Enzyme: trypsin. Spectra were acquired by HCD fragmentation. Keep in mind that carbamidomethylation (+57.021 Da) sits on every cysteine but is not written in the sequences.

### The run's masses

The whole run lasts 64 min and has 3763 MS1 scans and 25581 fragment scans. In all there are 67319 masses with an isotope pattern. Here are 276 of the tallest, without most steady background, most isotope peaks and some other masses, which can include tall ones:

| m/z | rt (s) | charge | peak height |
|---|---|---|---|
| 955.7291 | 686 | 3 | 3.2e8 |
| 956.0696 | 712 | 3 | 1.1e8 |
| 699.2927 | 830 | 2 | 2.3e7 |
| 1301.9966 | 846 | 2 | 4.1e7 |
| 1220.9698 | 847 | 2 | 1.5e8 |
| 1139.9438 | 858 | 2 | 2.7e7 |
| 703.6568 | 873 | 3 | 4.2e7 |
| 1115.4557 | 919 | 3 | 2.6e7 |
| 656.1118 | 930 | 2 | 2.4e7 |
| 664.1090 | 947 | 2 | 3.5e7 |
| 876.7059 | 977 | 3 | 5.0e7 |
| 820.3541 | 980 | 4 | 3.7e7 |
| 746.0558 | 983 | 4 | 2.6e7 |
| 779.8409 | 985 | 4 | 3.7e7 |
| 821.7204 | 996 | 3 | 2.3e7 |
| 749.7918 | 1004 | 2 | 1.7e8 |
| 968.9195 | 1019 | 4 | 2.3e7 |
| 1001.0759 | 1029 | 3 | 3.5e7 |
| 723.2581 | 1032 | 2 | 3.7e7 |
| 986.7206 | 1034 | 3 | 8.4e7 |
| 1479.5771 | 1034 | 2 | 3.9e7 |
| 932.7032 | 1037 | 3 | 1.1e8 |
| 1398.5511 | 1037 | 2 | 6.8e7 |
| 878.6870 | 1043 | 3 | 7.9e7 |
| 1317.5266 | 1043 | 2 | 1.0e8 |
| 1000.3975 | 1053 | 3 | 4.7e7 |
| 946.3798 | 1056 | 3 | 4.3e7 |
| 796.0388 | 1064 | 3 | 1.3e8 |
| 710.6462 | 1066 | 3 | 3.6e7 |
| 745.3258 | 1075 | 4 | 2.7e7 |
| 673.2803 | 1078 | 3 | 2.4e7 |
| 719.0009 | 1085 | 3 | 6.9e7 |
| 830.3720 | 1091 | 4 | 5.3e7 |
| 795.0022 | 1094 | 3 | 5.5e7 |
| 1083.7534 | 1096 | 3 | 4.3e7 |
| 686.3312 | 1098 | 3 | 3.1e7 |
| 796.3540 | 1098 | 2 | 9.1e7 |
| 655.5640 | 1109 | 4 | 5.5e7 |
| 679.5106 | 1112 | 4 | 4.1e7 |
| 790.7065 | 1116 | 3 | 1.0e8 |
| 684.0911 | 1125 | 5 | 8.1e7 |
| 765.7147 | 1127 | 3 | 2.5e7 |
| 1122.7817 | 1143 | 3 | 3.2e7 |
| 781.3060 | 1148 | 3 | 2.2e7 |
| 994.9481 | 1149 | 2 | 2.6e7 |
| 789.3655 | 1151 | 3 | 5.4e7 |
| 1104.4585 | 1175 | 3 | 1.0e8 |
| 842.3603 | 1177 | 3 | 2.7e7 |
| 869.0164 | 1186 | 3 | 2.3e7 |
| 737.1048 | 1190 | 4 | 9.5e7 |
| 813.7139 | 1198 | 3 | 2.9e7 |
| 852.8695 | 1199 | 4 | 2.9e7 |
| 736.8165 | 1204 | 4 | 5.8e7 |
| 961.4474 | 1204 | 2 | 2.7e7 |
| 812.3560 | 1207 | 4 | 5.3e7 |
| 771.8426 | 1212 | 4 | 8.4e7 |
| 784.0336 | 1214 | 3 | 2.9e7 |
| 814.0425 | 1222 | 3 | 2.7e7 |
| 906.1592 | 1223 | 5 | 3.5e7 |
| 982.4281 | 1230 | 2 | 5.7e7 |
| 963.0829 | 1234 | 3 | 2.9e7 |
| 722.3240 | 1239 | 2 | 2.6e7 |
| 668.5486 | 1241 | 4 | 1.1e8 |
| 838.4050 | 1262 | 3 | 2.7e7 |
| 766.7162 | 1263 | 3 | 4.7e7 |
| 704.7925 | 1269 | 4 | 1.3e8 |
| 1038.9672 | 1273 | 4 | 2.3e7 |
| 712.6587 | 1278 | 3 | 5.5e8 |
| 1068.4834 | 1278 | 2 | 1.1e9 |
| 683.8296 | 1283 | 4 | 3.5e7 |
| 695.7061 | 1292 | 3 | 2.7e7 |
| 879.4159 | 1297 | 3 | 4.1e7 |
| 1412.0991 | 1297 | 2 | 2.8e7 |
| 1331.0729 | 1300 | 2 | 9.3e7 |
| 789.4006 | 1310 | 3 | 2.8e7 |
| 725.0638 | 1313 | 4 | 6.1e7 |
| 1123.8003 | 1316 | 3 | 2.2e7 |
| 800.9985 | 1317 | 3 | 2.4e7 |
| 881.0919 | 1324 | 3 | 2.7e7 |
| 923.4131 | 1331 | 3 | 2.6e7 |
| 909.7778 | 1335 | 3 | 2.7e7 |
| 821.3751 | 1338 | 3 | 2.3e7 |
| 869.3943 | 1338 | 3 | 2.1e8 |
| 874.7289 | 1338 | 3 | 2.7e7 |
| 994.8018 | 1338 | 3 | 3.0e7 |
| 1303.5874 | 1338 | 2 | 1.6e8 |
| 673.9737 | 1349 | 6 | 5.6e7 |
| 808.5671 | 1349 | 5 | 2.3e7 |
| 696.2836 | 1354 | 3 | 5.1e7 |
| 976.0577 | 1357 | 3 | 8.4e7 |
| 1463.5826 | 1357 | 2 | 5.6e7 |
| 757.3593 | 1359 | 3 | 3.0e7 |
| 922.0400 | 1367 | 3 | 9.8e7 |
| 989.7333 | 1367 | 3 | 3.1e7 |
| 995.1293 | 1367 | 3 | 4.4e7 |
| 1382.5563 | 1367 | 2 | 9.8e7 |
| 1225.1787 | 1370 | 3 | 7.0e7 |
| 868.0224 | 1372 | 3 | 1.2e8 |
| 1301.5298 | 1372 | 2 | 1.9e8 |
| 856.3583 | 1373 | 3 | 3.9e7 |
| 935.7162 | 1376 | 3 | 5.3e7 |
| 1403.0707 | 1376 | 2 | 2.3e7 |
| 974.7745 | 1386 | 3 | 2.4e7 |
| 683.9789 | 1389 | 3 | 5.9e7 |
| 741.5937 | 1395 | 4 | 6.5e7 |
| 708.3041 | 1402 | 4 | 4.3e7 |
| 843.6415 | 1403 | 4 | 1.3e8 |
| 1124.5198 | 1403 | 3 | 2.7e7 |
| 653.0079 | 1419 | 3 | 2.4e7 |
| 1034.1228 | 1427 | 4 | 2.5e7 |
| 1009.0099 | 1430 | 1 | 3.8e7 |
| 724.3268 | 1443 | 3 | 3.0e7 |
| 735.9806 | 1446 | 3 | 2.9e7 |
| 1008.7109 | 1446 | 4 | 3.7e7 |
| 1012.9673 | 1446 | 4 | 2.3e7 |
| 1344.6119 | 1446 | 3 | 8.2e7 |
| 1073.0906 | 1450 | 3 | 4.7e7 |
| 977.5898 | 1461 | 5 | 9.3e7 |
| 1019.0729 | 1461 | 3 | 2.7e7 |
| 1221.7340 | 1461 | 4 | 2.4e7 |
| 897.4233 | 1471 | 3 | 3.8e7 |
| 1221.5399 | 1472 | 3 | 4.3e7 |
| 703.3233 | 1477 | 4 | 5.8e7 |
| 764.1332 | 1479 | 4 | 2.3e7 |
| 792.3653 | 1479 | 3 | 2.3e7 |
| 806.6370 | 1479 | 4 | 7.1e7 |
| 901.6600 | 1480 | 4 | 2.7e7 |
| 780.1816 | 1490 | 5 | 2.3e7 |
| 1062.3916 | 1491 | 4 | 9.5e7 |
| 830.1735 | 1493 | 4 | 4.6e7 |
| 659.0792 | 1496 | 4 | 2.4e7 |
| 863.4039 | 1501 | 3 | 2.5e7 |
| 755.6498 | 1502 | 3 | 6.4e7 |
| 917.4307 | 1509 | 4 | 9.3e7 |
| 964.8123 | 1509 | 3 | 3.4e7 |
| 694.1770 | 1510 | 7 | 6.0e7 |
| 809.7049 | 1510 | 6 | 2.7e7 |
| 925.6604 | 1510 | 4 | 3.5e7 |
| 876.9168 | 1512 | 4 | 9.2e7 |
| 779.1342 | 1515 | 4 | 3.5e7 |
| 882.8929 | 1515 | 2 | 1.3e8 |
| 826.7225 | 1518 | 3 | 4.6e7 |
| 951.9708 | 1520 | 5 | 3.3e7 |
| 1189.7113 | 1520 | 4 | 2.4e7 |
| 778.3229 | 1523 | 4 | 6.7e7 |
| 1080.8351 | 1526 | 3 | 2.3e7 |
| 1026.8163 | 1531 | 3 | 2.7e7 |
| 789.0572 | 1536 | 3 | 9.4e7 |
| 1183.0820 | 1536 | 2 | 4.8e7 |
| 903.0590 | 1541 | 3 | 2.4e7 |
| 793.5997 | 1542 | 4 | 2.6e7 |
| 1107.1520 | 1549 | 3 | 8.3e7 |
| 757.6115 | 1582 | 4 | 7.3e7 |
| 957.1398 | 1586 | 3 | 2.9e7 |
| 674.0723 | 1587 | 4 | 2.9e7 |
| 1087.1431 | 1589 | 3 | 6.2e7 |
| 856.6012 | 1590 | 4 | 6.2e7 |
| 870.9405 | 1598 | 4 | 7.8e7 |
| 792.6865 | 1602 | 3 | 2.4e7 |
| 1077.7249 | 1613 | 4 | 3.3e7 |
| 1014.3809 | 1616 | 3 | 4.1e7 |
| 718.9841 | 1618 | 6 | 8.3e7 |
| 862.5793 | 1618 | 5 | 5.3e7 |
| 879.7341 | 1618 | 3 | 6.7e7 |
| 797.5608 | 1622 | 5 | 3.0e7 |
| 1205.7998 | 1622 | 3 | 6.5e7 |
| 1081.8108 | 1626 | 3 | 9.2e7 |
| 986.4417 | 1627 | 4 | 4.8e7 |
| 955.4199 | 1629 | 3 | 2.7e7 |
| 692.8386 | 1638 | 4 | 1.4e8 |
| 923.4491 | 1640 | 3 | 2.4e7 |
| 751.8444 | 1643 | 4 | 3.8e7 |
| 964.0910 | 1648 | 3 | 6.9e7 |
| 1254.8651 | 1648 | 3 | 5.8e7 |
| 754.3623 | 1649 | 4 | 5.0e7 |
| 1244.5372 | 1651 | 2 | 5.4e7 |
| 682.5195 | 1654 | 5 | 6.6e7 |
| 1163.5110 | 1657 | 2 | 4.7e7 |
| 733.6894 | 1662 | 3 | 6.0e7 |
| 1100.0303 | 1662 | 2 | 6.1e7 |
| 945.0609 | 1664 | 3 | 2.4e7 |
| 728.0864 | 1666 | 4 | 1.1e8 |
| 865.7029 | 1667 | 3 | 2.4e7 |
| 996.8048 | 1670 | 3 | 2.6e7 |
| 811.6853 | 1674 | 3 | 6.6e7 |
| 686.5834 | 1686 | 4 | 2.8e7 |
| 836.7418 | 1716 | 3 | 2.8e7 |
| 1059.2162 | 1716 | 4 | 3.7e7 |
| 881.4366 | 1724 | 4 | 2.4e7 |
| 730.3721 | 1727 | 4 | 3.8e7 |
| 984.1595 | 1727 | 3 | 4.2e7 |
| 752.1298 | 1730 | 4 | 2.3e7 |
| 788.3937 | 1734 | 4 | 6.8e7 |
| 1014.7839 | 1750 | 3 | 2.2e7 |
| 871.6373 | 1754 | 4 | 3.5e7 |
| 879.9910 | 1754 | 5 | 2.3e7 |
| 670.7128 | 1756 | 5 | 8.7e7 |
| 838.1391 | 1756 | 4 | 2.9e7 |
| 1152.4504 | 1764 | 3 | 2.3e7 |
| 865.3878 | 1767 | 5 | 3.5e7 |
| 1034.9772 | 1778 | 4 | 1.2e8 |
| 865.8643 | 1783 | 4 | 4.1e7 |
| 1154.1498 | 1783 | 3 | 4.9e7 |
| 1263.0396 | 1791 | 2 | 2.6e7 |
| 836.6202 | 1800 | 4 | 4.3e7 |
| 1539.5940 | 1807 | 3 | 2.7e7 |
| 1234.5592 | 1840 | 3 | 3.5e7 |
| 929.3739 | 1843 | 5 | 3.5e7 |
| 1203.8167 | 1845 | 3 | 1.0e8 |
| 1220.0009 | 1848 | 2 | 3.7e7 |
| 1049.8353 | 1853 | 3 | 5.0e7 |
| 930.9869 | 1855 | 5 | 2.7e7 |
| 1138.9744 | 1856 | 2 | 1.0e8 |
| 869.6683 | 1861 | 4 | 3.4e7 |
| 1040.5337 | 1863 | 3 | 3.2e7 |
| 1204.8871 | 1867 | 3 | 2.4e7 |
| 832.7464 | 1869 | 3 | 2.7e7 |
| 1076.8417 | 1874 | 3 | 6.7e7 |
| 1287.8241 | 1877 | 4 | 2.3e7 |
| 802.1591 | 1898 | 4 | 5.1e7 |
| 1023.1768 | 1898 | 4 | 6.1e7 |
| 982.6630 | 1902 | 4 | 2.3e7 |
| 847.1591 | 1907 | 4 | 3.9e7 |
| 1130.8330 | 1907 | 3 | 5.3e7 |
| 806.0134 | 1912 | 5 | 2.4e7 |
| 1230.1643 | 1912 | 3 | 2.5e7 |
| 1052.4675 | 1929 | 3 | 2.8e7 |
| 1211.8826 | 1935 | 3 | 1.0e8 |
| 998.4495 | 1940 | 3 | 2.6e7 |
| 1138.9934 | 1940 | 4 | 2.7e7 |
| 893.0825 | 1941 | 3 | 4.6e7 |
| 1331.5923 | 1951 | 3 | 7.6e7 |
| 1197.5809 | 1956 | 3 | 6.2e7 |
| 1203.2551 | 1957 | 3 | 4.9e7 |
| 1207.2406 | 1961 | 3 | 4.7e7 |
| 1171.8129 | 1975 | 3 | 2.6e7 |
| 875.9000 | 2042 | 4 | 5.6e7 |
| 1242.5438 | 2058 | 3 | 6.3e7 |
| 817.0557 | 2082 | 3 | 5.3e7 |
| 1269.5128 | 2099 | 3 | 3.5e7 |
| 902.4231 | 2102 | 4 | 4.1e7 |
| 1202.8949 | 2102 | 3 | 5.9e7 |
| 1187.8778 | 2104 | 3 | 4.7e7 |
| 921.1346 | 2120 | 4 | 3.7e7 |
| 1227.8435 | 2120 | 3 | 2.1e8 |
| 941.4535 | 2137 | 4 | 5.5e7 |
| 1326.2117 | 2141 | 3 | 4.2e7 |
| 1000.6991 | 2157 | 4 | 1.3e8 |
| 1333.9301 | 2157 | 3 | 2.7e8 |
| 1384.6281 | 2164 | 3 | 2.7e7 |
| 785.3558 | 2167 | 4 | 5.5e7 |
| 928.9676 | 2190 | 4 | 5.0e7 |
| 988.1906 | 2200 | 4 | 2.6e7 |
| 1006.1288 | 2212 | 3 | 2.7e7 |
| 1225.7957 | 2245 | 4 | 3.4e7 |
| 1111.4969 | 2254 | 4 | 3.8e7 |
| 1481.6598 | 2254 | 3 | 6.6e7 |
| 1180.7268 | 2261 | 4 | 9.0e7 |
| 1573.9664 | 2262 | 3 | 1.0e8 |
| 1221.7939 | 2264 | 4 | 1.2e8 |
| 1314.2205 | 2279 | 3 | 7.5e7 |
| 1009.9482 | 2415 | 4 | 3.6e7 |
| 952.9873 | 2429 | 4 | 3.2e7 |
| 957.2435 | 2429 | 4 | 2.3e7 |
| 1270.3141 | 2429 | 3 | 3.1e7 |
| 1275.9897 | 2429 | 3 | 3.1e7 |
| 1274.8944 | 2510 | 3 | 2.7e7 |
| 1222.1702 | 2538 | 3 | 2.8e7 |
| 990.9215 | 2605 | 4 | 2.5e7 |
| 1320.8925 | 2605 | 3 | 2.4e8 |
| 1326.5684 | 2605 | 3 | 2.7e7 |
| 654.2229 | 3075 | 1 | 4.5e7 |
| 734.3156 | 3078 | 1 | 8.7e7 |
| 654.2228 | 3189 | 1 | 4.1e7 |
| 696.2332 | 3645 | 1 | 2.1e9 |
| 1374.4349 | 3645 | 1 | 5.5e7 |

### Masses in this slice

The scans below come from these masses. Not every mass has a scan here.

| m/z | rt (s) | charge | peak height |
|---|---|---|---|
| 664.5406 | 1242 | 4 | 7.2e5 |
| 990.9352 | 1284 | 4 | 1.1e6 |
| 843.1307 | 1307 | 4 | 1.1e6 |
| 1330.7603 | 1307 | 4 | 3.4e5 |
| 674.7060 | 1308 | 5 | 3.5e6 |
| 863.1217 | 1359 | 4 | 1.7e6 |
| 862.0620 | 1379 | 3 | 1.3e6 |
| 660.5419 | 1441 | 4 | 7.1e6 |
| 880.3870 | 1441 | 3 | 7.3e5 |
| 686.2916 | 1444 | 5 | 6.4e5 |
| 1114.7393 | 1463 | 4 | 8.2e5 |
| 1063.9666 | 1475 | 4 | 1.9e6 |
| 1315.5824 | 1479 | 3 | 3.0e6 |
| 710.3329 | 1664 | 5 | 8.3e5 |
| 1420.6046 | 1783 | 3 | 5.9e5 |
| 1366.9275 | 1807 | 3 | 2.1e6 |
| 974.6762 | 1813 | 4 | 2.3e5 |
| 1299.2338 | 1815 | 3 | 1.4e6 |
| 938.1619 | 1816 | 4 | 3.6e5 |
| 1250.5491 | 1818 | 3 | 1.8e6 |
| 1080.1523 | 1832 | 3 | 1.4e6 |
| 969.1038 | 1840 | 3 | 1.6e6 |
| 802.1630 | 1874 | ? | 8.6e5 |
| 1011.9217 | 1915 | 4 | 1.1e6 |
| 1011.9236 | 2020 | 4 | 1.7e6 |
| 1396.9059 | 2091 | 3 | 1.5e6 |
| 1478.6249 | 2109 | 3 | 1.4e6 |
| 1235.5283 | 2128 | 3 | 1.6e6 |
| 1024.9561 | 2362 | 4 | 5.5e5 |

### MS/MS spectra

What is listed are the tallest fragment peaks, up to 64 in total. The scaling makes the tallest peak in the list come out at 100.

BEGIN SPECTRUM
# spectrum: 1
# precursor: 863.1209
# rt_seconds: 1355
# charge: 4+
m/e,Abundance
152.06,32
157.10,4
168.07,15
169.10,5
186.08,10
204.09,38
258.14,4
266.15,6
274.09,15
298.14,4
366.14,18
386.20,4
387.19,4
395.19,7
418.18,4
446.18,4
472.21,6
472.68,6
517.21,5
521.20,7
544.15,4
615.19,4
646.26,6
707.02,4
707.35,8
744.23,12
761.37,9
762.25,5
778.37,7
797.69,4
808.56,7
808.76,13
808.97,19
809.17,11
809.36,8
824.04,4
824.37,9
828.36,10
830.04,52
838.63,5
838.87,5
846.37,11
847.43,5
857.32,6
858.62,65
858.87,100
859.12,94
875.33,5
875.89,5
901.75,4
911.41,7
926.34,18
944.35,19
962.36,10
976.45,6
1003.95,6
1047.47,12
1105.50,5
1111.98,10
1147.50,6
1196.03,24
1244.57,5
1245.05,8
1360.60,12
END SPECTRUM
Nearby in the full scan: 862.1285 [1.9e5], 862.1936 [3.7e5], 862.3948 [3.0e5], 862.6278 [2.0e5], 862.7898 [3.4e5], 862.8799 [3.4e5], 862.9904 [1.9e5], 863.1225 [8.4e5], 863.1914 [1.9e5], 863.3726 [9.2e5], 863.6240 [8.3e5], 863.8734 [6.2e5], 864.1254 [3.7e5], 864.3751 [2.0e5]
Candidate sequences:
1) EQS[+79.9663]HAEISPPAESGQAVEECKEEGEEKQEK: 0.85
Assignments:
precursor-NH3^4 858.87
precursor-NH3^4+i 859.12
precursor-H2O^4 858.62
y22^3 830.04
y21^2 1196.03
b8-H2O 944.35
y18^2 1047.47
b6-H2O 744.23
b8 962.36
y19^2 1111.98
y15^2 911.41
int(PPAE) 395.19
b9-H2O^2 521.20
y20^2 1147.50
y17^2 1003.95
int(PPA) 266.15
b7-H2O 857.32
y8 976.45
b8-H2O^2 472.68
b7 875.33
y22^2 1244.57
y14^2 875.89
precursor-H3PO4^4 838.63
b6 762.25
int(PA) 169.10
y9 1105.50
y21^3 797.69
b5-H2O 615.19
y3-NH3 387.19
y2-H2O 258.14
y3-H2O 386.20
int(PAE) 298.14
b4-H2O 544.15

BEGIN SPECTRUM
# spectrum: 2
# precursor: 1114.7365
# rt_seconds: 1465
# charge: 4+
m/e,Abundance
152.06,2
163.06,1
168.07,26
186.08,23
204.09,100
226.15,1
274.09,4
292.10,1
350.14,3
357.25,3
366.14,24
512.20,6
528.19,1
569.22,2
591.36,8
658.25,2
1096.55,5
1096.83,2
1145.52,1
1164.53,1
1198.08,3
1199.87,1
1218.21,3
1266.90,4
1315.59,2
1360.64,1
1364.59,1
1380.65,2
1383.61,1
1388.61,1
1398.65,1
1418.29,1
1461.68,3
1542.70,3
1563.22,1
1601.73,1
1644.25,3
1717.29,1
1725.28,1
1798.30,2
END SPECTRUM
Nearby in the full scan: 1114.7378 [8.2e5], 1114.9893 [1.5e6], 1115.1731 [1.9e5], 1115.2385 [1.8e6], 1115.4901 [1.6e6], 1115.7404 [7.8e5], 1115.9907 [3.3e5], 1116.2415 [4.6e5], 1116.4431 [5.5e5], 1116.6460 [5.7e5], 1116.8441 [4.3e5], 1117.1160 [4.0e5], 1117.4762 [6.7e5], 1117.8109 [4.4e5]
Candidate sequences: no peptide assigned

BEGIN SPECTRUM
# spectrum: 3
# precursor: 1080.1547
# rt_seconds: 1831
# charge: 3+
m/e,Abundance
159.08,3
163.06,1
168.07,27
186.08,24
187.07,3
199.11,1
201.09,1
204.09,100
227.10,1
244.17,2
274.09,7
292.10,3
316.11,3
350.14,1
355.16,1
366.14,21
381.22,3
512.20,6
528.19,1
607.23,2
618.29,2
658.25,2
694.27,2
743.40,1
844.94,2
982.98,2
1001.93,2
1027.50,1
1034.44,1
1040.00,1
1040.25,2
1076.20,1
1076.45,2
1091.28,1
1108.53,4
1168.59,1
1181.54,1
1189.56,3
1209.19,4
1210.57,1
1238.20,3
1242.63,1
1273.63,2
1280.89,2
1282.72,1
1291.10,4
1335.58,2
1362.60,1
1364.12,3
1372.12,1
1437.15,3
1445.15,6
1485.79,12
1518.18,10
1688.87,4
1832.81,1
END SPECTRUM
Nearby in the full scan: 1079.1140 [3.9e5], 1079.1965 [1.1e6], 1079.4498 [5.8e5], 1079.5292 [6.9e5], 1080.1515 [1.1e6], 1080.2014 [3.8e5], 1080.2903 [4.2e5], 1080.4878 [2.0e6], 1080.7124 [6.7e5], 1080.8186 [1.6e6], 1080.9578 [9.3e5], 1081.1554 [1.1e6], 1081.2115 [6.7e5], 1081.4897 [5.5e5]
Candidate sequences:
1) AEFNITLIHPK carrying about 1956 Da of N-glycan of unsettled composition: 0.90
Assignments:
HexNAc oxonium 204.09
HexNAc-2H2O oxonium 168.07
HexNAc-H2O oxonium 186.08
HexHexNAc oxonium 366.14
Y1 1485.79
HexHexNAcFuc oxonium 512.20
Y2 1688.87
y3 381.22
Y2^2 844.94
y2 244.17
Y0 1282.72
Y1^2 743.40
Hex2HexNAc oxonium 528.19
b2 201.09

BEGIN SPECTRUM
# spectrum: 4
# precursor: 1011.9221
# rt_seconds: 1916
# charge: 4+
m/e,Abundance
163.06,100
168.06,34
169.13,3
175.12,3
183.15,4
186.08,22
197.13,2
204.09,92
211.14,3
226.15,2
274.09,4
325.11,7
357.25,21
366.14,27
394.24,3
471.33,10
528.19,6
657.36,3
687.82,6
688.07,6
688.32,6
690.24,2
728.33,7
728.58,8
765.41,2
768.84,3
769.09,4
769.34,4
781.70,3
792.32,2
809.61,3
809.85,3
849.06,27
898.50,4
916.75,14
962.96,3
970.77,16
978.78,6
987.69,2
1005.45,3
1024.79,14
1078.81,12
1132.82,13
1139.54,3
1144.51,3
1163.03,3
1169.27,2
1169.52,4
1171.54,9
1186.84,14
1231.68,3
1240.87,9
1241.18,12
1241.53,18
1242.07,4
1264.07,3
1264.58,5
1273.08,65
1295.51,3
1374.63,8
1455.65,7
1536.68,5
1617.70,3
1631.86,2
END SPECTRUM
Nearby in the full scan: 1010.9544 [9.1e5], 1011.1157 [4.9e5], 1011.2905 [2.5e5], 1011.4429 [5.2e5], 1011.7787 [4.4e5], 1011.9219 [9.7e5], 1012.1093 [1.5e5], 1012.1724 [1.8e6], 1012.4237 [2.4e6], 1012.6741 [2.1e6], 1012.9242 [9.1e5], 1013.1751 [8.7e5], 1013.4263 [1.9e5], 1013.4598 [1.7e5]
Candidate sequences: unassigned

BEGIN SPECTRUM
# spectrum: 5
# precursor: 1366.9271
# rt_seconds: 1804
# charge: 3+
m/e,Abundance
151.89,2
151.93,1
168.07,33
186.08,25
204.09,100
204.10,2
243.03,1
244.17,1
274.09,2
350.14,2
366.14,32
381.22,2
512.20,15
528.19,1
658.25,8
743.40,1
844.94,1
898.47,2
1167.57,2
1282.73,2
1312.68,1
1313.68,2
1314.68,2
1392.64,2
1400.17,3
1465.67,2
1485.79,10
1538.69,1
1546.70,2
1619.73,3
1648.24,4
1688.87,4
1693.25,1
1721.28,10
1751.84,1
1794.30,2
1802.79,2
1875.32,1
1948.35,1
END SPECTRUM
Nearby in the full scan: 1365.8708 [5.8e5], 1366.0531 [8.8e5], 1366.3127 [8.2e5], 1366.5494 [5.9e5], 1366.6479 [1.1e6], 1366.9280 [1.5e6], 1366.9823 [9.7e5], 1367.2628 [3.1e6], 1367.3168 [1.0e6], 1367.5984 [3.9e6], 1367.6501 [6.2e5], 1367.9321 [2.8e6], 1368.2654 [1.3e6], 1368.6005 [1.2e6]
Candidate sequences:
1) AEFNITLIHPK, glycosylated (about 2815 Da of glycan, composition uncertain), taking the precursor as the M+1 isotope peak: 0.90
Assignments:
HexNAc oxonium 204.09
HexNAc-2H2O oxonium 168.07
HexHexNAc oxonium 366.14
HexNAc-H2O oxonium 186.08
HexHexNAcFuc oxonium 512.20
Y1 1485.79
Y2 1688.87
y3 381.22
Y0 1282.73
NeuAc-H2O oxonium 274.09
y2 244.17
Hex2HexNAc oxonium 528.19
Y2^2 844.94
Y1^2 743.40

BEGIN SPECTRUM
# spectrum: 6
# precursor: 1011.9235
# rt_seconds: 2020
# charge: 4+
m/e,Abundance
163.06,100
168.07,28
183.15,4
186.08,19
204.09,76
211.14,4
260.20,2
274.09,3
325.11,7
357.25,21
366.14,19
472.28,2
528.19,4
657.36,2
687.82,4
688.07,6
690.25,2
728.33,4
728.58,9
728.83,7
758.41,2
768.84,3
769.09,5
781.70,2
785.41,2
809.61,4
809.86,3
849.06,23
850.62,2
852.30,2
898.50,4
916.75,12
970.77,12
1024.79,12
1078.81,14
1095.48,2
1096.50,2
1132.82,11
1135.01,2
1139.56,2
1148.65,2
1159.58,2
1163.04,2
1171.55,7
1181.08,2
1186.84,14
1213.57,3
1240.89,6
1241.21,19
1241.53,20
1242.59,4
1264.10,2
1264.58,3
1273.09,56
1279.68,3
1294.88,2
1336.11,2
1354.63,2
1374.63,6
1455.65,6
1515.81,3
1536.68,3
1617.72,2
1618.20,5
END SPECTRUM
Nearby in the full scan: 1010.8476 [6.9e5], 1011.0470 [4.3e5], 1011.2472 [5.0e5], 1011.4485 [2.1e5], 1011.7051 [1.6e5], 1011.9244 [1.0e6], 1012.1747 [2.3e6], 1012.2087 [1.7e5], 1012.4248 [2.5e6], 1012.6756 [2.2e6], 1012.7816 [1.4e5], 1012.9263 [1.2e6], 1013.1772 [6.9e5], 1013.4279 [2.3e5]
Candidate sequences:
1) YGN[+1702.5813]M[+15.9949]TEDHVMHLLQNADPLK: 0.90
Assignments:
HexNAc oxonium 204.09
Y1^2 1273.09
HexNAc-2H2O oxonium 168.07
Y1^3 849.06
y3 357.25
HexNAc-H2O oxonium 186.08
HexHexNAc oxonium 366.14
Y5^3 1078.81
Y3^3 970.77
Y4^3 1024.79
Y2^3 916.75
Y3^4+i 728.58
Y0^2 1171.55
Y3^4+2i 728.83
Y3^2 1455.65
Y2^2 1374.63
Y2^4+i 688.07
Y4^4+i 769.09
Hex2HexNAc oxonium 528.19
Y3^4 728.33
Y2^4 687.82
int(PL) 211.14
int(PL-CO) 183.15
y8 898.50
Y4^4 768.84
y13 1515.81
Y4^2 1536.68
y11 1279.68
y7 785.41
y4 472.28
y6 657.36
y2 260.20
y10 1148.65
y13^2 758.41

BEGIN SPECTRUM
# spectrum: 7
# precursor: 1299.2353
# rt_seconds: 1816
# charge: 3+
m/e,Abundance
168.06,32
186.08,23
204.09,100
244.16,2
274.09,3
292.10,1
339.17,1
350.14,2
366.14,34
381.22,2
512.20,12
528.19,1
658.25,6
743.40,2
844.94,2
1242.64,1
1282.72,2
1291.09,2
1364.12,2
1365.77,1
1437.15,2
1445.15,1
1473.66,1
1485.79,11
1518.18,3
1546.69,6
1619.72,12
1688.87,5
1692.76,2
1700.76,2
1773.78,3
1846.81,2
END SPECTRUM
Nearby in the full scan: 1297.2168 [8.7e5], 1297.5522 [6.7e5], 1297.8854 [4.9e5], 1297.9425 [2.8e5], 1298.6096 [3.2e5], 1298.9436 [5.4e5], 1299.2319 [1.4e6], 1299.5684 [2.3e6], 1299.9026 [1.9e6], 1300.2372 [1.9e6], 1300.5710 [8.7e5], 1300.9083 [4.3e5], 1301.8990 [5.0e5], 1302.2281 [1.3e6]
Candidate sequences:
1) AEFNITLIHPK, glycosylated (about 2612 Da of glycan, composition uncertain), taking the precursor as the M+1 isotope peak: 0.90
Assignments:
HexNAc oxonium 204.09
HexHexNAc oxonium 366.14
HexNAc-2H2O oxonium 168.06
HexNAc-H2O oxonium 186.08
HexHexNAcFuc oxonium 512.20
Y1 1485.79
Y2 1688.87
NeuAc-H2O oxonium 274.09
y3 381.22
Y0 1282.72
y2 244.16
Y2^2 844.94
Y1^2 743.40
Hex2HexNAc oxonium 528.19
NeuAc oxonium 292.10

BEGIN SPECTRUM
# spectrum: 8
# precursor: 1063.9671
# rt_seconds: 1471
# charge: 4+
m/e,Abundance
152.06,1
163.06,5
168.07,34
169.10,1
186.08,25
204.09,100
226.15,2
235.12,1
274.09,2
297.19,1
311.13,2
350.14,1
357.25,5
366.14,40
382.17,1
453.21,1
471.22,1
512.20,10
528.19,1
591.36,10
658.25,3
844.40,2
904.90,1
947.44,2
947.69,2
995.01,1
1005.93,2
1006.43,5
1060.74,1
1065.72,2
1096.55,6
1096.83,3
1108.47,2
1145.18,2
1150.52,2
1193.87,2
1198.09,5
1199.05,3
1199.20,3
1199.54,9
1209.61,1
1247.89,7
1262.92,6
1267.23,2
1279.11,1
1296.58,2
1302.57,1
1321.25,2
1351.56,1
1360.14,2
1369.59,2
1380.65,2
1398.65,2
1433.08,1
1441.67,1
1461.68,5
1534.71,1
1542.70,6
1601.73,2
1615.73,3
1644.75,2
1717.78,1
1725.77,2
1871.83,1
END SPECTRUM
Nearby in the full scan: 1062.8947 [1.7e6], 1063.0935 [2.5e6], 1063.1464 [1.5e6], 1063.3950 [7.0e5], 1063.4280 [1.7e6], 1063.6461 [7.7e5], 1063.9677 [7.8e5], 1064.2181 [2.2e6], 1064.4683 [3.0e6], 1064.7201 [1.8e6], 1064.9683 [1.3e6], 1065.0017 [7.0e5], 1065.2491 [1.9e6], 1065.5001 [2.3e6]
Candidate sequences:
1) APKPVEMVENSTDPHPIK, glycosylated (about 2264 Da of glycan, composition uncertain): 0.90
Assignments:
HexNAc oxonium 204.09
HexHexNAc oxonium 366.14
HexNAc-2H2O oxonium 168.07
HexNAc-H2O oxonium 186.08
y5 591.36
HexHexNAcFuc oxonium 512.20
Y1^2 1096.55
y3 357.25
Y2^2 1198.09
b15-NH3 1615.73
b13-H2O 1380.65
int(PK) 226.15
b13 1398.65
Y4^2 1360.14
Hex2HexNAc oxonium 528.19
Y0^2 995.01
int(PH) 235.12
b3 297.19
int(DPH) 350.14
b2 169.10
Y3^2 1279.11

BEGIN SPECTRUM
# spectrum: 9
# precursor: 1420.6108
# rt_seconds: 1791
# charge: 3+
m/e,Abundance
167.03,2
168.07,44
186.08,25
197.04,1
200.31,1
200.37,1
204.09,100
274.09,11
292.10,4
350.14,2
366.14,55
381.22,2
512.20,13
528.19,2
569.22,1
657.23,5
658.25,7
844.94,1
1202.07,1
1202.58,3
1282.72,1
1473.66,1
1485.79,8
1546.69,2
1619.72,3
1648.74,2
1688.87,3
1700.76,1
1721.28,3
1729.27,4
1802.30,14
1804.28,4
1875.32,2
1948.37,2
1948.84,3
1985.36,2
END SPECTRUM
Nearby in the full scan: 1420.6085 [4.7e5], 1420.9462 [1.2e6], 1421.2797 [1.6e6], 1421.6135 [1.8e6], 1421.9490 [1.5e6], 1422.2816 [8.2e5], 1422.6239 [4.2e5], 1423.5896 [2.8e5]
Candidate sequences: unassigned

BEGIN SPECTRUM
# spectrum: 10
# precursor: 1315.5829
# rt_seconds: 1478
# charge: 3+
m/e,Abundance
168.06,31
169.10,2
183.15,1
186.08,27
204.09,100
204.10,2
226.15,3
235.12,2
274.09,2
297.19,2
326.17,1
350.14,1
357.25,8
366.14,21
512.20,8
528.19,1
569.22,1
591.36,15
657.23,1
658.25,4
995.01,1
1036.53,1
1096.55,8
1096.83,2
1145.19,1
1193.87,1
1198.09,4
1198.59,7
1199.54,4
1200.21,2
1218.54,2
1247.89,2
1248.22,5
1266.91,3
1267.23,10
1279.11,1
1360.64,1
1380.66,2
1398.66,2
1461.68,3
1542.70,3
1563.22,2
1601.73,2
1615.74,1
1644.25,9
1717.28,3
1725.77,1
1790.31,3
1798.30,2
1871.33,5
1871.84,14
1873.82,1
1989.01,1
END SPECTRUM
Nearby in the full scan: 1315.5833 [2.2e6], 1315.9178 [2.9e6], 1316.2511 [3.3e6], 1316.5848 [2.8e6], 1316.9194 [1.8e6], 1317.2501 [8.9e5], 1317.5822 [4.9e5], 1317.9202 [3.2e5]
Candidate sequences:
1) APKPVEMVENSTDPHPIK plus an N-glycan near 1956 Da; its composition is open: 0.90
Assignments:
HexNAc oxonium 204.09
HexNAc-2H2O oxonium 168.06
HexNAc-H2O oxonium 186.08
HexHexNAc oxonium 366.14
y5 591.36
y3 357.25
Y1^2 1096.55
HexHexNAcFuc oxonium 512.20
Y2^2+i 1198.59
Y2^2 1198.09
int(PK) 226.15
int(PH) 235.12
b13 1398.66
b3 297.19
b2 169.10
Y0 1989.01
Y0^2 995.01
Hex2HexNAc oxonium 528.19
Y3^2 1279.11
int(PVE) 326.17
int(DPH) 350.14
b15-NH3 1615.74

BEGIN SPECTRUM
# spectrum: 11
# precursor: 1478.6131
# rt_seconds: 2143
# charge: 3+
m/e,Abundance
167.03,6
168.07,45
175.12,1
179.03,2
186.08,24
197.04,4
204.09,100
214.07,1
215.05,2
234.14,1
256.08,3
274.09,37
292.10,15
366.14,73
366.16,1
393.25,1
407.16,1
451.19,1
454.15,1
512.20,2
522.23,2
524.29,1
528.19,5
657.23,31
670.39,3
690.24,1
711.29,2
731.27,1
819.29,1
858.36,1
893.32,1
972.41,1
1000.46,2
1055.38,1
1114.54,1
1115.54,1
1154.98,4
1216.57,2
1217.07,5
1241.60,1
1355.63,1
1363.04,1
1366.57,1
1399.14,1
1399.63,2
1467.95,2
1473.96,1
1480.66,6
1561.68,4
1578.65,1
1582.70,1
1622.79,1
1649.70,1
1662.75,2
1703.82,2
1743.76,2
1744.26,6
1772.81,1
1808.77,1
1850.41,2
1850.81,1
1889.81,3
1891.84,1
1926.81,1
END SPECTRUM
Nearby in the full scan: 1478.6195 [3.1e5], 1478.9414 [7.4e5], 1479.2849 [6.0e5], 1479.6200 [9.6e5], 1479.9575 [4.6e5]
Candidate sequences:
1) TLNQSSDELQLSM[+15.9949]GNAMFVK with an N-glycan of about 2205 Da, composition not settled: 0.90
Assignments:
HexNAc oxonium 204.09
HexHexNAc oxonium 366.14
HexNAc-2H2O oxonium 168.07
NeuAc-H2O oxonium 274.09
HexHexNAcNeuAc oxonium 657.23
HexNAc-H2O oxonium 186.08
NeuAc oxonium 292.10
Y1^2+i 1217.07
Hex2HexNAc oxonium 528.19
Y3^2+i 1399.63
Y1^2 1216.57
y9 1000.46
y11 1241.60
Y3^2 1399.14
y4 524.29
y16 1772.81
y3 393.25

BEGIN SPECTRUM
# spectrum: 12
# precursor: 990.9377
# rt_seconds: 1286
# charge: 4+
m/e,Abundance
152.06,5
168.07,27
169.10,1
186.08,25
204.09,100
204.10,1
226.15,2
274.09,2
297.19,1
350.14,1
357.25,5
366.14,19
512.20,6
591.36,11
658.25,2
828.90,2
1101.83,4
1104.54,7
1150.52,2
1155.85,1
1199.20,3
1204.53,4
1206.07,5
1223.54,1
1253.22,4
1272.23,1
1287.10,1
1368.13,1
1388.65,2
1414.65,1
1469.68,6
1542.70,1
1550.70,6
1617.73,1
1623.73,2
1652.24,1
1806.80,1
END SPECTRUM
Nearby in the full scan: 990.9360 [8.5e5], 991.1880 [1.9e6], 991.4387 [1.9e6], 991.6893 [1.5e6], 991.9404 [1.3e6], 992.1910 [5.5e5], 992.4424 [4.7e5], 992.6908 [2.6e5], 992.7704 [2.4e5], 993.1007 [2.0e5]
Candidate sequences:
1) APKPVEM[+15.9949]VENSTDPHPIK with an N-glycan of about 1956 Da, composition not settled: 0.90
Assignments:
HexNAc oxonium 204.09
HexNAc-2H2O oxonium 168.07
HexNAc-H2O oxonium 186.08
HexHexNAc oxonium 366.14
y5 591.36
Y1^2 1104.54
HexHexNAcFuc oxonium 512.20
y3 357.25
Y2^2 1206.07
int(PK) 226.15
Y4^2 1368.13
Y3^2 1287.10
b3 297.19
int(DPH) 350.14
b2 169.10
b13 1414.65

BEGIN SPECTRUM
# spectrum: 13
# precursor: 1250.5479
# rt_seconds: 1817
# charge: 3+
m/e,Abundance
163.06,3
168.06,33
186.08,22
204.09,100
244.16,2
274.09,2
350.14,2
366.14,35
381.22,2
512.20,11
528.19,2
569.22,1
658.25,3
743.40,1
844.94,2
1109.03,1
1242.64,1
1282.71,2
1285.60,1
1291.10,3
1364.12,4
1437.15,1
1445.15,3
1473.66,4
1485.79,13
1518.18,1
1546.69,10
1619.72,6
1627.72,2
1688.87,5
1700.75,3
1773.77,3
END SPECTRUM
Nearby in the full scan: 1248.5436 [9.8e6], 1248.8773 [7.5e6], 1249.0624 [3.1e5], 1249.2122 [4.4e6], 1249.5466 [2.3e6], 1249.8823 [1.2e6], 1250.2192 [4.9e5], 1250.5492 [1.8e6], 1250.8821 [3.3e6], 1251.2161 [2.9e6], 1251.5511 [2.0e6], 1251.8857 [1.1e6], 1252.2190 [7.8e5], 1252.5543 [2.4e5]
Candidate sequences:
1) AEFNITLIHPK with an N-glycan of about 2467 Da, composition not settled: 0.90
Assignments:
HexNAc oxonium 204.09
HexHexNAc oxonium 366.14
HexNAc-2H2O oxonium 168.06
HexNAc-H2O oxonium 186.08
Y1 1485.79
HexHexNAcFuc oxonium 512.20
Y2 1688.87
y3 381.22
Y0 1282.71
Y2^2 844.94
Hex2HexNAc oxonium 528.19
y2 244.16
Y1^2 743.40

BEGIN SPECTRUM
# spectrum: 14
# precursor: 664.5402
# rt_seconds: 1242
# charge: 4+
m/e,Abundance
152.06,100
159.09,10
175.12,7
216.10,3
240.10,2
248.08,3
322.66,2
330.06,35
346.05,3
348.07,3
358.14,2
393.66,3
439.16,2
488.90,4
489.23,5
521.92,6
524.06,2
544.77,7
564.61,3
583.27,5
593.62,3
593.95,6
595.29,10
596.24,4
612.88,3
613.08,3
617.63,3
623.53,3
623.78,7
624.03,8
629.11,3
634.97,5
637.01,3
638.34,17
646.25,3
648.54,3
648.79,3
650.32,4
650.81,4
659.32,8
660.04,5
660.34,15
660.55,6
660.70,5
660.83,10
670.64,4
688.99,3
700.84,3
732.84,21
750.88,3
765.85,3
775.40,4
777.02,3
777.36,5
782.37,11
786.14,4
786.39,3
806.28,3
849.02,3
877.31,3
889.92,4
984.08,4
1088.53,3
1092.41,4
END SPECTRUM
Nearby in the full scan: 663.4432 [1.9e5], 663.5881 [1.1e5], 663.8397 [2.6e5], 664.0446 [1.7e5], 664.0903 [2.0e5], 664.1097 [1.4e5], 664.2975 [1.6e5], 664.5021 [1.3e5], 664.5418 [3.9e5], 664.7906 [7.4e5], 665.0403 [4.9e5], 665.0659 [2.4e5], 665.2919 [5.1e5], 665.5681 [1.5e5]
Candidate sequences:
1) WSDEQCASQVM[+15.9949]QTGQQHPQTHR: 0.99
Assignments:
y12^2 732.84
y5 638.34
y13^2 782.37
y10^2 595.29
imm W 159.09
y11^2 659.32
y1 175.12
y9^2 544.77
y15^3+i 593.95
y13^3 521.92
y12^3+i 489.23
precursor-H2O^4 660.04
y15^2 889.92
y11-NH3^2 650.81
y17^3 670.64
y6 775.40
y12^3 488.90
b9 1092.41
y11-H2O^2 650.32
precursor-CH4SO^4+i 648.79
y12-CH4SO^2 700.84
b7 877.31
y9 1088.53
y14^3 564.61
y15^3 593.62
b5 646.25
b6 806.28
precursor-CH4SO^4 648.54

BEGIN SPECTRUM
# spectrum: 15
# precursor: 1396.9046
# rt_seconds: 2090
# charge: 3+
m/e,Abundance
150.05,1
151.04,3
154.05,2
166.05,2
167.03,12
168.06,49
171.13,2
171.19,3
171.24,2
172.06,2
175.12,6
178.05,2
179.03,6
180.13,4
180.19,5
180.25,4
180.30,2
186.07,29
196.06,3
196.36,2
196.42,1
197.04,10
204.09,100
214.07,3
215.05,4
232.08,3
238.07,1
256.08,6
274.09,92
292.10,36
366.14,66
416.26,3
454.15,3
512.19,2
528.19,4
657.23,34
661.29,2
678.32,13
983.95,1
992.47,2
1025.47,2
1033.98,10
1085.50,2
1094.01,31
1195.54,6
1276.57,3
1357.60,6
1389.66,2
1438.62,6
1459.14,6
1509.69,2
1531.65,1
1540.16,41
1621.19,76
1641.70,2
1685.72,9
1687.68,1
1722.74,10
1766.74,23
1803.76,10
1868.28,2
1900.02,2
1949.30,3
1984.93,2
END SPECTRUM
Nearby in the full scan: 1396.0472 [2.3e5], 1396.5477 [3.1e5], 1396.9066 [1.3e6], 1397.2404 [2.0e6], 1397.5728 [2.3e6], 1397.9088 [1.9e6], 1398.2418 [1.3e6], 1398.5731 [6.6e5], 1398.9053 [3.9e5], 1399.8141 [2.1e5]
Candidate sequences: not identified

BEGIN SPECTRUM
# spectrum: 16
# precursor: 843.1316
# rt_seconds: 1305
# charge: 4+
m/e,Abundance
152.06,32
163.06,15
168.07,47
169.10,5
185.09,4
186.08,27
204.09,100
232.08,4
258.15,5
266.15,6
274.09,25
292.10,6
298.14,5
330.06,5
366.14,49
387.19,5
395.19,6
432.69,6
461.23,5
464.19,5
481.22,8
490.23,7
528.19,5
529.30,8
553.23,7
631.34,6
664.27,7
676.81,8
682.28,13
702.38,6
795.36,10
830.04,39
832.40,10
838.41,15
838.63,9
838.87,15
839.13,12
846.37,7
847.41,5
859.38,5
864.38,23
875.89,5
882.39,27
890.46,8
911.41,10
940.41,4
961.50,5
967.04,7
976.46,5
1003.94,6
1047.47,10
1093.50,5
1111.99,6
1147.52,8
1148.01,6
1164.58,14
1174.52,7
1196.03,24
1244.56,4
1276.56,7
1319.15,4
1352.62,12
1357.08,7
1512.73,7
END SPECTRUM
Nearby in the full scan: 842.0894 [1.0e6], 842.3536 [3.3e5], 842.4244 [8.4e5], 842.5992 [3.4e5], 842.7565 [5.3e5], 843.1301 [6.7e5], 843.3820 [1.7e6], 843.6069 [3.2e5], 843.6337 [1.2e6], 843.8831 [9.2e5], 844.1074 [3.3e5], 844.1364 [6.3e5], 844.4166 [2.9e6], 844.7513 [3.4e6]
Relative to scan 1, this peptide measures about 79.96 Da lighter. Shared peaks include scan 1's y14^2, y15^2, y17^2, y18^2, y19^2, y21^2, y22^2 and y22^3. Shifted by that mass: scan 1's b6 to 682.28, b7 to 795.36, b8 to 882.39.
Candidate sequences:
1) EQSHAEISPPAESGQAVEECKEEGEEKQEK: 0.90
Assignments:
y22^3 830.04
b8 882.39
y21^2 1196.03
b8-H2O 864.38
precursor-NH3^4 838.87
b6 682.28
precursor-NH3^4+i 839.13
y18^2 1047.47
y15^2 911.41
b7 795.36
precursor-H2O^4 838.63
b9-H2O^2 481.22
b5 553.23
b9^2 490.23
b6-H2O 664.27
int(PPA) 266.15
y17^2 1003.94
b8-H2O^2 432.69
y19^2 1111.99
int(PPAE) 395.19
y14^2 875.89
y2-H2O 258.15
int(PAE) 298.14
y3-NH3 387.19
y8 976.46
b4-H2O 464.19
y7 847.41
y22^2 1244.56

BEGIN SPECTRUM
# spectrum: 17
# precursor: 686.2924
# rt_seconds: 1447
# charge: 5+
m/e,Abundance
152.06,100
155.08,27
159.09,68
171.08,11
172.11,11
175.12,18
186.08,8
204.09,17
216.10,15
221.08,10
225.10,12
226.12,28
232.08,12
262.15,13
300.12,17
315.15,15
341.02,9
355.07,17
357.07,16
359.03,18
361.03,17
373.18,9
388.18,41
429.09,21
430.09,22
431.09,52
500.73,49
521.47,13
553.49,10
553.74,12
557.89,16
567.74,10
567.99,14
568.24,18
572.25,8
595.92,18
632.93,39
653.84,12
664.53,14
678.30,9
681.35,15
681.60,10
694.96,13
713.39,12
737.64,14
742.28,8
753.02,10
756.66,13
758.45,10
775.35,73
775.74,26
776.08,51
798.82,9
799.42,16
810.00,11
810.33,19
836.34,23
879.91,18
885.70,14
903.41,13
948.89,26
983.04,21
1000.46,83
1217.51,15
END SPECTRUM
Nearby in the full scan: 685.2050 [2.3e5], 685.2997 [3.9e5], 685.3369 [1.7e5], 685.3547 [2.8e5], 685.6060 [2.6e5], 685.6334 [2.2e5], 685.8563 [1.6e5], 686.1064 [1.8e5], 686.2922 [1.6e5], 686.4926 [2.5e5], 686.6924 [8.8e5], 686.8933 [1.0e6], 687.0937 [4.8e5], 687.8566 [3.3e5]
Candidate sequences:
1) HSPHGCCPDGHTASLGPQWQGCPGAPCQQSR: 0.90
Assignments:
y9 1000.46
y6 775.35
imm W 159.09
y9^2 500.73
y6^2 388.18
b18^3 632.93
int(PQ) 226.12
int(GP) 155.08
b18^2 948.89
b16^2 836.34
b22^3+i 810.33
y1 175.12
b16^3 557.89
int(QW) 315.15
y11 1217.51
int(QS) 216.10
b20^3 737.64
b19^3 694.96
b21^3 756.66
y2 262.15
y8 903.41
b2 225.10
b22^3 810.00
b15-H2O^2 798.82
y5 678.30
b14-H2O^2 742.28

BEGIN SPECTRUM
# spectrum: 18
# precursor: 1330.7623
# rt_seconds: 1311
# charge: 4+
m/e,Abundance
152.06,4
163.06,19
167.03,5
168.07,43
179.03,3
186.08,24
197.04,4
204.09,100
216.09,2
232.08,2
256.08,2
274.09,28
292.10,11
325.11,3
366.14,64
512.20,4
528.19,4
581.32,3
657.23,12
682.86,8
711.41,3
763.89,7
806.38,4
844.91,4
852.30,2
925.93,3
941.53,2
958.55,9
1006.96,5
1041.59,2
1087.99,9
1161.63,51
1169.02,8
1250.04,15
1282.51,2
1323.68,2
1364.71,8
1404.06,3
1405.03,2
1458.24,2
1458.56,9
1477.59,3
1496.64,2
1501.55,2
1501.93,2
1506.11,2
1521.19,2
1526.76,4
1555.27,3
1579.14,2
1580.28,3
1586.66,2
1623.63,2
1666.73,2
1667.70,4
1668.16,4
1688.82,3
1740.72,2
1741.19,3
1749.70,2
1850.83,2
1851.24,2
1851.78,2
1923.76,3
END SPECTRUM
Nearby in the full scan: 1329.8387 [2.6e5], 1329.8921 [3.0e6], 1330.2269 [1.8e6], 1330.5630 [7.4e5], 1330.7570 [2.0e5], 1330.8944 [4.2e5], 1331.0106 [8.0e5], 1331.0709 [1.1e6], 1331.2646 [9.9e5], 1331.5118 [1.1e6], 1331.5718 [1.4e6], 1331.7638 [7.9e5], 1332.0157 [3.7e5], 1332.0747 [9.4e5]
Candidate sequences: unassigned

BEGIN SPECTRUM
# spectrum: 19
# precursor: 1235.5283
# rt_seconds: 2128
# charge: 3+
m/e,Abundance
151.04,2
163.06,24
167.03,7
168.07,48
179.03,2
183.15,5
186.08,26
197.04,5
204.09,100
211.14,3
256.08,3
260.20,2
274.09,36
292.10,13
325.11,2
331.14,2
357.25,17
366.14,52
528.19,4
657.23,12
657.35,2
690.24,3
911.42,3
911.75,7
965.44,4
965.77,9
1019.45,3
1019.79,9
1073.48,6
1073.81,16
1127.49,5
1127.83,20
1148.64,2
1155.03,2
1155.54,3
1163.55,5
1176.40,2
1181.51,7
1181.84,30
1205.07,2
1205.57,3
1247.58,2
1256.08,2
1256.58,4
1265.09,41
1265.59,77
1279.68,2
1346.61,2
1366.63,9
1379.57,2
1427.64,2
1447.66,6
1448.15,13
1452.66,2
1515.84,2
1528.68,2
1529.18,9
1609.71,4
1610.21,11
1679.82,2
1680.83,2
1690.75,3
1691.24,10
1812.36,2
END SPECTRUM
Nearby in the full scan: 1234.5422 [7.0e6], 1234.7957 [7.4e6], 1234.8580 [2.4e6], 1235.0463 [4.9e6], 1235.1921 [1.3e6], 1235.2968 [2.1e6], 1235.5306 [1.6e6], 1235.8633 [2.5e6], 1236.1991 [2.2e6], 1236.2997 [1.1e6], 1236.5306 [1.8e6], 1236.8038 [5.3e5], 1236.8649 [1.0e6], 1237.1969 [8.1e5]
Candidate sequences:
1) YGNMTEDHVMHLLQNADPLK plus an N-glycan near 1378 Da; its composition is open: 0.90
Assignments:
HexNAc oxonium 204.09
Y1^2+i 1265.59
HexHexNAc oxonium 366.14
HexNAc-2H2O oxonium 168.07
Y1^2 1265.09
HexNAc-H2O oxonium 186.08
y3 357.25
Y5^3+i 1073.81
Y3^2+i 1448.15
Y5^2+i 1610.21
Y2^2 1366.63
Y3^3+i 965.77
Y2^3+i 911.75
Y5^3 1073.48
Y3^2 1447.66
Y0^2 1163.55
int(PL-CO) 183.15
Y5^2 1609.71
Hex2HexNAc oxonium 528.19
Y3^3 965.44
Y2^3 911.42
int(PL) 211.14
Y4^3 1019.45
y11 1279.68
Y4^2 1528.68
y10 1148.64
y2 260.20

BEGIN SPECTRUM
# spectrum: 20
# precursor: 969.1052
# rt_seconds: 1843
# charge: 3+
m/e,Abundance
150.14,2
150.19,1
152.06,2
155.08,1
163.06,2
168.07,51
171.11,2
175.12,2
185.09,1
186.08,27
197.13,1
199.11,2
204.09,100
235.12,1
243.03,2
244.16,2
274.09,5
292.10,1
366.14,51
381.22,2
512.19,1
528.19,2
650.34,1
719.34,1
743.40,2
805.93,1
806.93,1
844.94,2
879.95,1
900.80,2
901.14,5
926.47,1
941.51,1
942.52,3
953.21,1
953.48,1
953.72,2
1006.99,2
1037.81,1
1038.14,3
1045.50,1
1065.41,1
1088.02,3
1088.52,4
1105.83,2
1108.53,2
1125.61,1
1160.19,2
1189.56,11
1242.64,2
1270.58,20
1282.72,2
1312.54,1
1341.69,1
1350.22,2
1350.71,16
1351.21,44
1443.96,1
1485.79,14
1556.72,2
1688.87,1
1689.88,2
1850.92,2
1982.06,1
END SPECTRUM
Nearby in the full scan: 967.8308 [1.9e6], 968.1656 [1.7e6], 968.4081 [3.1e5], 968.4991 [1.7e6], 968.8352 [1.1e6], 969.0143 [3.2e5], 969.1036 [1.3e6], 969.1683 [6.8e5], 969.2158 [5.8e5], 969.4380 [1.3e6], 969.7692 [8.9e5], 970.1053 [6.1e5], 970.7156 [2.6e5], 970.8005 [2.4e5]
Candidate sequences:
1) AEFNITLIHPK, glycosylated (about 1623 Da of glycan, composition uncertain): 0.90
Assignments:
HexNAc oxonium 204.09
HexNAc-2H2O oxonium 168.07
HexHexNAc oxonium 366.14
HexNAc-H2O oxonium 186.08
Y1 1485.79
Y5^2+i 1088.52
Y5^2 1088.02
Hex2HexNAc oxonium 528.19
y2 244.16
Y4^2 1006.99
y3 381.22
Y3 1850.92
Y1^2 743.40
Y0 1282.72
Y2+i 1689.88
Y2^2 844.94
Y2 1688.87
int(HP) 235.12

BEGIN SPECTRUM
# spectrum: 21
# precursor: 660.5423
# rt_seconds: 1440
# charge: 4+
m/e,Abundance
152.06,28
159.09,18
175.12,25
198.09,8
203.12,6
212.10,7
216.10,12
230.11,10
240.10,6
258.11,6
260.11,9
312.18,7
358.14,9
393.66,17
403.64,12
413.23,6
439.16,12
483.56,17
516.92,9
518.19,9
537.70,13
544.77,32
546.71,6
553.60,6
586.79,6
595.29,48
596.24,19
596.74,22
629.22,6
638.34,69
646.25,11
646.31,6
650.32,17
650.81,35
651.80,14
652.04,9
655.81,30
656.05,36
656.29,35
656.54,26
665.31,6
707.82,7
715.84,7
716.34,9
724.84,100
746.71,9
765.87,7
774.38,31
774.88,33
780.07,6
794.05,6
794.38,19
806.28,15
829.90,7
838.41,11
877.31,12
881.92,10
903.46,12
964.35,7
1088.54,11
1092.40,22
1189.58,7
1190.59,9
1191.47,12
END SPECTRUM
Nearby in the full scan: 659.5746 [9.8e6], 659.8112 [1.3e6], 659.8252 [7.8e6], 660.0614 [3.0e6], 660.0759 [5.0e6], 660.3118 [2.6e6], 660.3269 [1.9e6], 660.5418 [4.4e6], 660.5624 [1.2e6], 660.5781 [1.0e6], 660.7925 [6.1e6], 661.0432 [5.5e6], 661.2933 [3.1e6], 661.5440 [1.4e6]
Compared with scan 14, the neutral mass is about 15.99 Da lighter. Shared peaks include that scan's b6, b7, b9, y1, y5, y9, y9^2 and y10^2. Moved by the same mass, divided by the ion's charge: that scan's y12^2 to 724.84, y12^3 to 483.56, y13^2 to 774.38, y15^2 to 881.92, y17^3 to 665.31.
Candidate sequences:
1) WSDEQCASQVMQTGQQHPQTHR: 0.99
Assignments:
y12^2 724.84
y5 638.34
y10^2 595.29
y11-NH3^2 650.81
y13^2+i 774.88
y9^2 544.77
y13^2 774.38
y1 175.12
b9 1092.40
imm W 159.09
y11-H2O^2 650.32
y12^3 483.56
b6 806.28
b7 877.31
int(SQ) 216.10
b10 1191.47
y7 903.46
y14^2 838.41
b5 646.25
y9 1088.54
int(QT) 230.11
y15^2 881.92
b4 518.19
y10+i 1190.59
int(MQ) 260.11
y12-NH3^2 716.34
int(SQ-H2O) 198.09
y13-NH3^2 765.87
int(QT-H2O) 212.10
y10 1189.58
y2 312.18
y14-NH3^2 829.90
y12-H2O^2 715.84
b8 964.35
y10-NH3^2 586.79
b5-NH3 629.22
int(EQ) 258.11
int(EQ-H2O) 240.10
y17^3 665.31
y3 413.23

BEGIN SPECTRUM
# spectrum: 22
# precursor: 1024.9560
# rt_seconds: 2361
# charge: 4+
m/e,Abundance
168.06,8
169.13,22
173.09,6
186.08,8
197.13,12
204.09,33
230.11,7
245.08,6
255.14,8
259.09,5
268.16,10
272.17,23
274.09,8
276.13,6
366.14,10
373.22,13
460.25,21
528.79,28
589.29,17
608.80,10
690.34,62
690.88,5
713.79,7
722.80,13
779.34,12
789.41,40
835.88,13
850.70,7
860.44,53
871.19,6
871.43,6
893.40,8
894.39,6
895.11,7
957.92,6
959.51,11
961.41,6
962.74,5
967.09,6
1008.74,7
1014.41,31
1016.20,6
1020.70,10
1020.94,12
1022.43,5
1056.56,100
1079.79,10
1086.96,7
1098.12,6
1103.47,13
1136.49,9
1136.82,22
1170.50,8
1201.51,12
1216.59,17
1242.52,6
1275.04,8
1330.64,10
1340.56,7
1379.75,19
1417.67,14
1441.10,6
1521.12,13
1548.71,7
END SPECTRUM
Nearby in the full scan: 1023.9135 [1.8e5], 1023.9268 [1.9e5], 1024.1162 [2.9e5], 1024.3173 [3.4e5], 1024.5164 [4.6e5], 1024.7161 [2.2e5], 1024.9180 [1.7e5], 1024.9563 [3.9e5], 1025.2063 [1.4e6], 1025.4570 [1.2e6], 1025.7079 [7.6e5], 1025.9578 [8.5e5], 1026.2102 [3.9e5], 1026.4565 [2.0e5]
Candidate sequences:
1) EGDKEEDHAGTFQIIDEEETQFMSNCPVAVTESTPR: 0.99
Assignments:
y10 1056.56
y6 690.34
y8 860.44
y7 789.41
b26^3 1014.41
y10^2 528.79
y2 272.17
b30^3+i 1136.82
int(PV-CO) 169.13
y4 460.25
y5 589.29
y11 1216.59
y13 1417.67
b13^2 722.80
b29^3 1103.47
y3 373.22
b15^2 835.88
b26^2 1521.12
b21^2 1201.51
precursor-NH3^4+i 1020.94
int(PV) 197.13
b14^2 779.34
y9 959.51
y11^2 608.80
precursor-NH3^4 1020.70
int(PVA) 268.16
b28^3 1079.79
y12 1330.64
b30^3 1136.49
y2-NH3 255.14
b22^2 1275.04
b16^2 893.40
b13-H2O^2 713.79
b19^2 1086.96
y14 1548.71
b23^2 1340.56
int(TQ) 230.11
int(FQ) 276.13
b17^2 957.92
b25^2 1441.10
int(ED) 245.08
int(EE) 259.09
b18^2 1022.43

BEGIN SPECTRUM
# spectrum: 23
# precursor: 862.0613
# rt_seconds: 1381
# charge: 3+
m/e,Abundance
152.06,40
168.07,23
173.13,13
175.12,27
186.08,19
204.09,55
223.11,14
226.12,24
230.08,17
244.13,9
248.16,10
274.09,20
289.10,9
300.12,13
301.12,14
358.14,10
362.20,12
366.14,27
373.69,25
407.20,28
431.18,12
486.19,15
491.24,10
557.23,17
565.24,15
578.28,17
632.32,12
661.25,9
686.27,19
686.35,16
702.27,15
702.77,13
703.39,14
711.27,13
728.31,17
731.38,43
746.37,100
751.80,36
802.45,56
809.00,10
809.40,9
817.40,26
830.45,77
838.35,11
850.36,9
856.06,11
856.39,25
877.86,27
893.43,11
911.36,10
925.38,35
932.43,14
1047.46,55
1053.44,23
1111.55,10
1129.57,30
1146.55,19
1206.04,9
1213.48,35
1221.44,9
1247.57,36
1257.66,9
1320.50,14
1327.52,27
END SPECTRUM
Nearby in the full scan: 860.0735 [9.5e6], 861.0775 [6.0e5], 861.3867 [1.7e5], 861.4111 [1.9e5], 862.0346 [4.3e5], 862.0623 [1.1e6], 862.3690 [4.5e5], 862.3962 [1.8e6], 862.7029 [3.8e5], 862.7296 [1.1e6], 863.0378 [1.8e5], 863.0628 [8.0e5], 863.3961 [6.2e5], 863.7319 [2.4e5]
Candidate sequences:
1) SYRPGAVVPSDKNCQSCLCTER: 0.99
Assignments:
b8 830.45
a8 802.45
b7 731.38
y7 925.38
y9 1213.48
b11 1129.57
b3 407.20
y10 1327.52
y1 175.12
y14^2 877.86
precursor-NH3^3 856.39
int(PGA) 226.12
y8 1053.44
y11^2 728.31
b13^2 686.35
y4 565.24
a2 223.11
a7 703.39
int(PSD) 300.12
b6 632.32
precursor-H2O^3 856.06
y6 838.35
b11-H2O 1111.55
b12 1257.66

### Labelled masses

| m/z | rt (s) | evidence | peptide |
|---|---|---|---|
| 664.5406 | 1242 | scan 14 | WSDEQCASQVM[+15.9949]QTGQQHPQTHR |
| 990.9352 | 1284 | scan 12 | APKPVEM[+15.9949]VENSTDPHPIK, glycosylated (about 1956 Da of glycan, composition uncertain) |
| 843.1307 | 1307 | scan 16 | EQSHAEISPPAESGQAVEECKEEGEEKQEK |
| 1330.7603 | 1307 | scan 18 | unknown |
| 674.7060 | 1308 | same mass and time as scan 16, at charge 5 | EQSHAEISPPAESGQAVEECKEEGEEKQEK |
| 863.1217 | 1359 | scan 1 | EQS[+79.9663]HAEISPPAESGQAVEECKEEGEEKQEK |
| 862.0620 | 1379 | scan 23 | SYRPGAVVPSDKNCQSCLCTER |
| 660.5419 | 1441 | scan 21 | WSDEQCASQVMQTGQQHPQTHR |
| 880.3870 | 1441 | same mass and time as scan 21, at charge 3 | WSDEQCASQVMQTGQQHPQTHR |
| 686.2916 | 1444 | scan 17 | HSPHGCCPDGHTASLGPQWQGCPGAPCQQSR |
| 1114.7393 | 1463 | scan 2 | unknown |
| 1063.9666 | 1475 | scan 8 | APKPVEMVENSTDPHPIK plus an N-glycan near 2264 Da; its composition is open |
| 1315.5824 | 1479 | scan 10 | APKPVEMVENSTDPHPIK with an N-glycan of about 1956 Da, composition not settled |
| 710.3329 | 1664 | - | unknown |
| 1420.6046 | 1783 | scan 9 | unknown |
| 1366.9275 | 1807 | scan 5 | AEFNITLIHPK, glycosylated (about 2815 Da of glycan, composition uncertain), taking the precursor as the M+1 isotope peak |
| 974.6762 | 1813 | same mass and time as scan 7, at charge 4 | AEFNITLIHPK with an N-glycan of about 2612 Da, composition not settled, taking the precursor as the M+1 isotope peak |
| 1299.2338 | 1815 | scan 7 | AEFNITLIHPK plus an N-glycan near 2612 Da; its composition is open, taking the precursor as the M+1 isotope peak |
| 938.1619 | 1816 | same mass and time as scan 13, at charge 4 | AEFNITLIHPK with an N-glycan of about 2467 Da, composition not settled |
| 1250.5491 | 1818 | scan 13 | AEFNITLIHPK, glycosylated (about 2467 Da of glycan, composition uncertain) |
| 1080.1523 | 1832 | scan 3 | AEFNITLIHPK plus an N-glycan near 1956 Da; its composition is open |
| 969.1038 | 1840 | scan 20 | AEFNITLIHPK plus an N-glycan near 1623 Da; its composition is open |
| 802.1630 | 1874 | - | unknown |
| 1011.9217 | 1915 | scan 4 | unknown |
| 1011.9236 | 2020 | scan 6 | YGN[+1702.5813]M[+15.9949]TEDHVMHLLQNADPLK |
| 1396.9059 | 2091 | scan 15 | unknown |
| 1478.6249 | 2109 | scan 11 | TLNQSSDELQLSM[+15.9949]GNAMFVK carrying about 2205 Da of N-glycan of unsettled composition |
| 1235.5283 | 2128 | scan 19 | YGNMTEDHVMHLLQNADPLK carrying about 1378 Da of N-glycan of unsettled composition |
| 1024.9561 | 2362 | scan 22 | EGDKEEDHAGTFQIIDEEETQFMSNCPVAVTESTPR |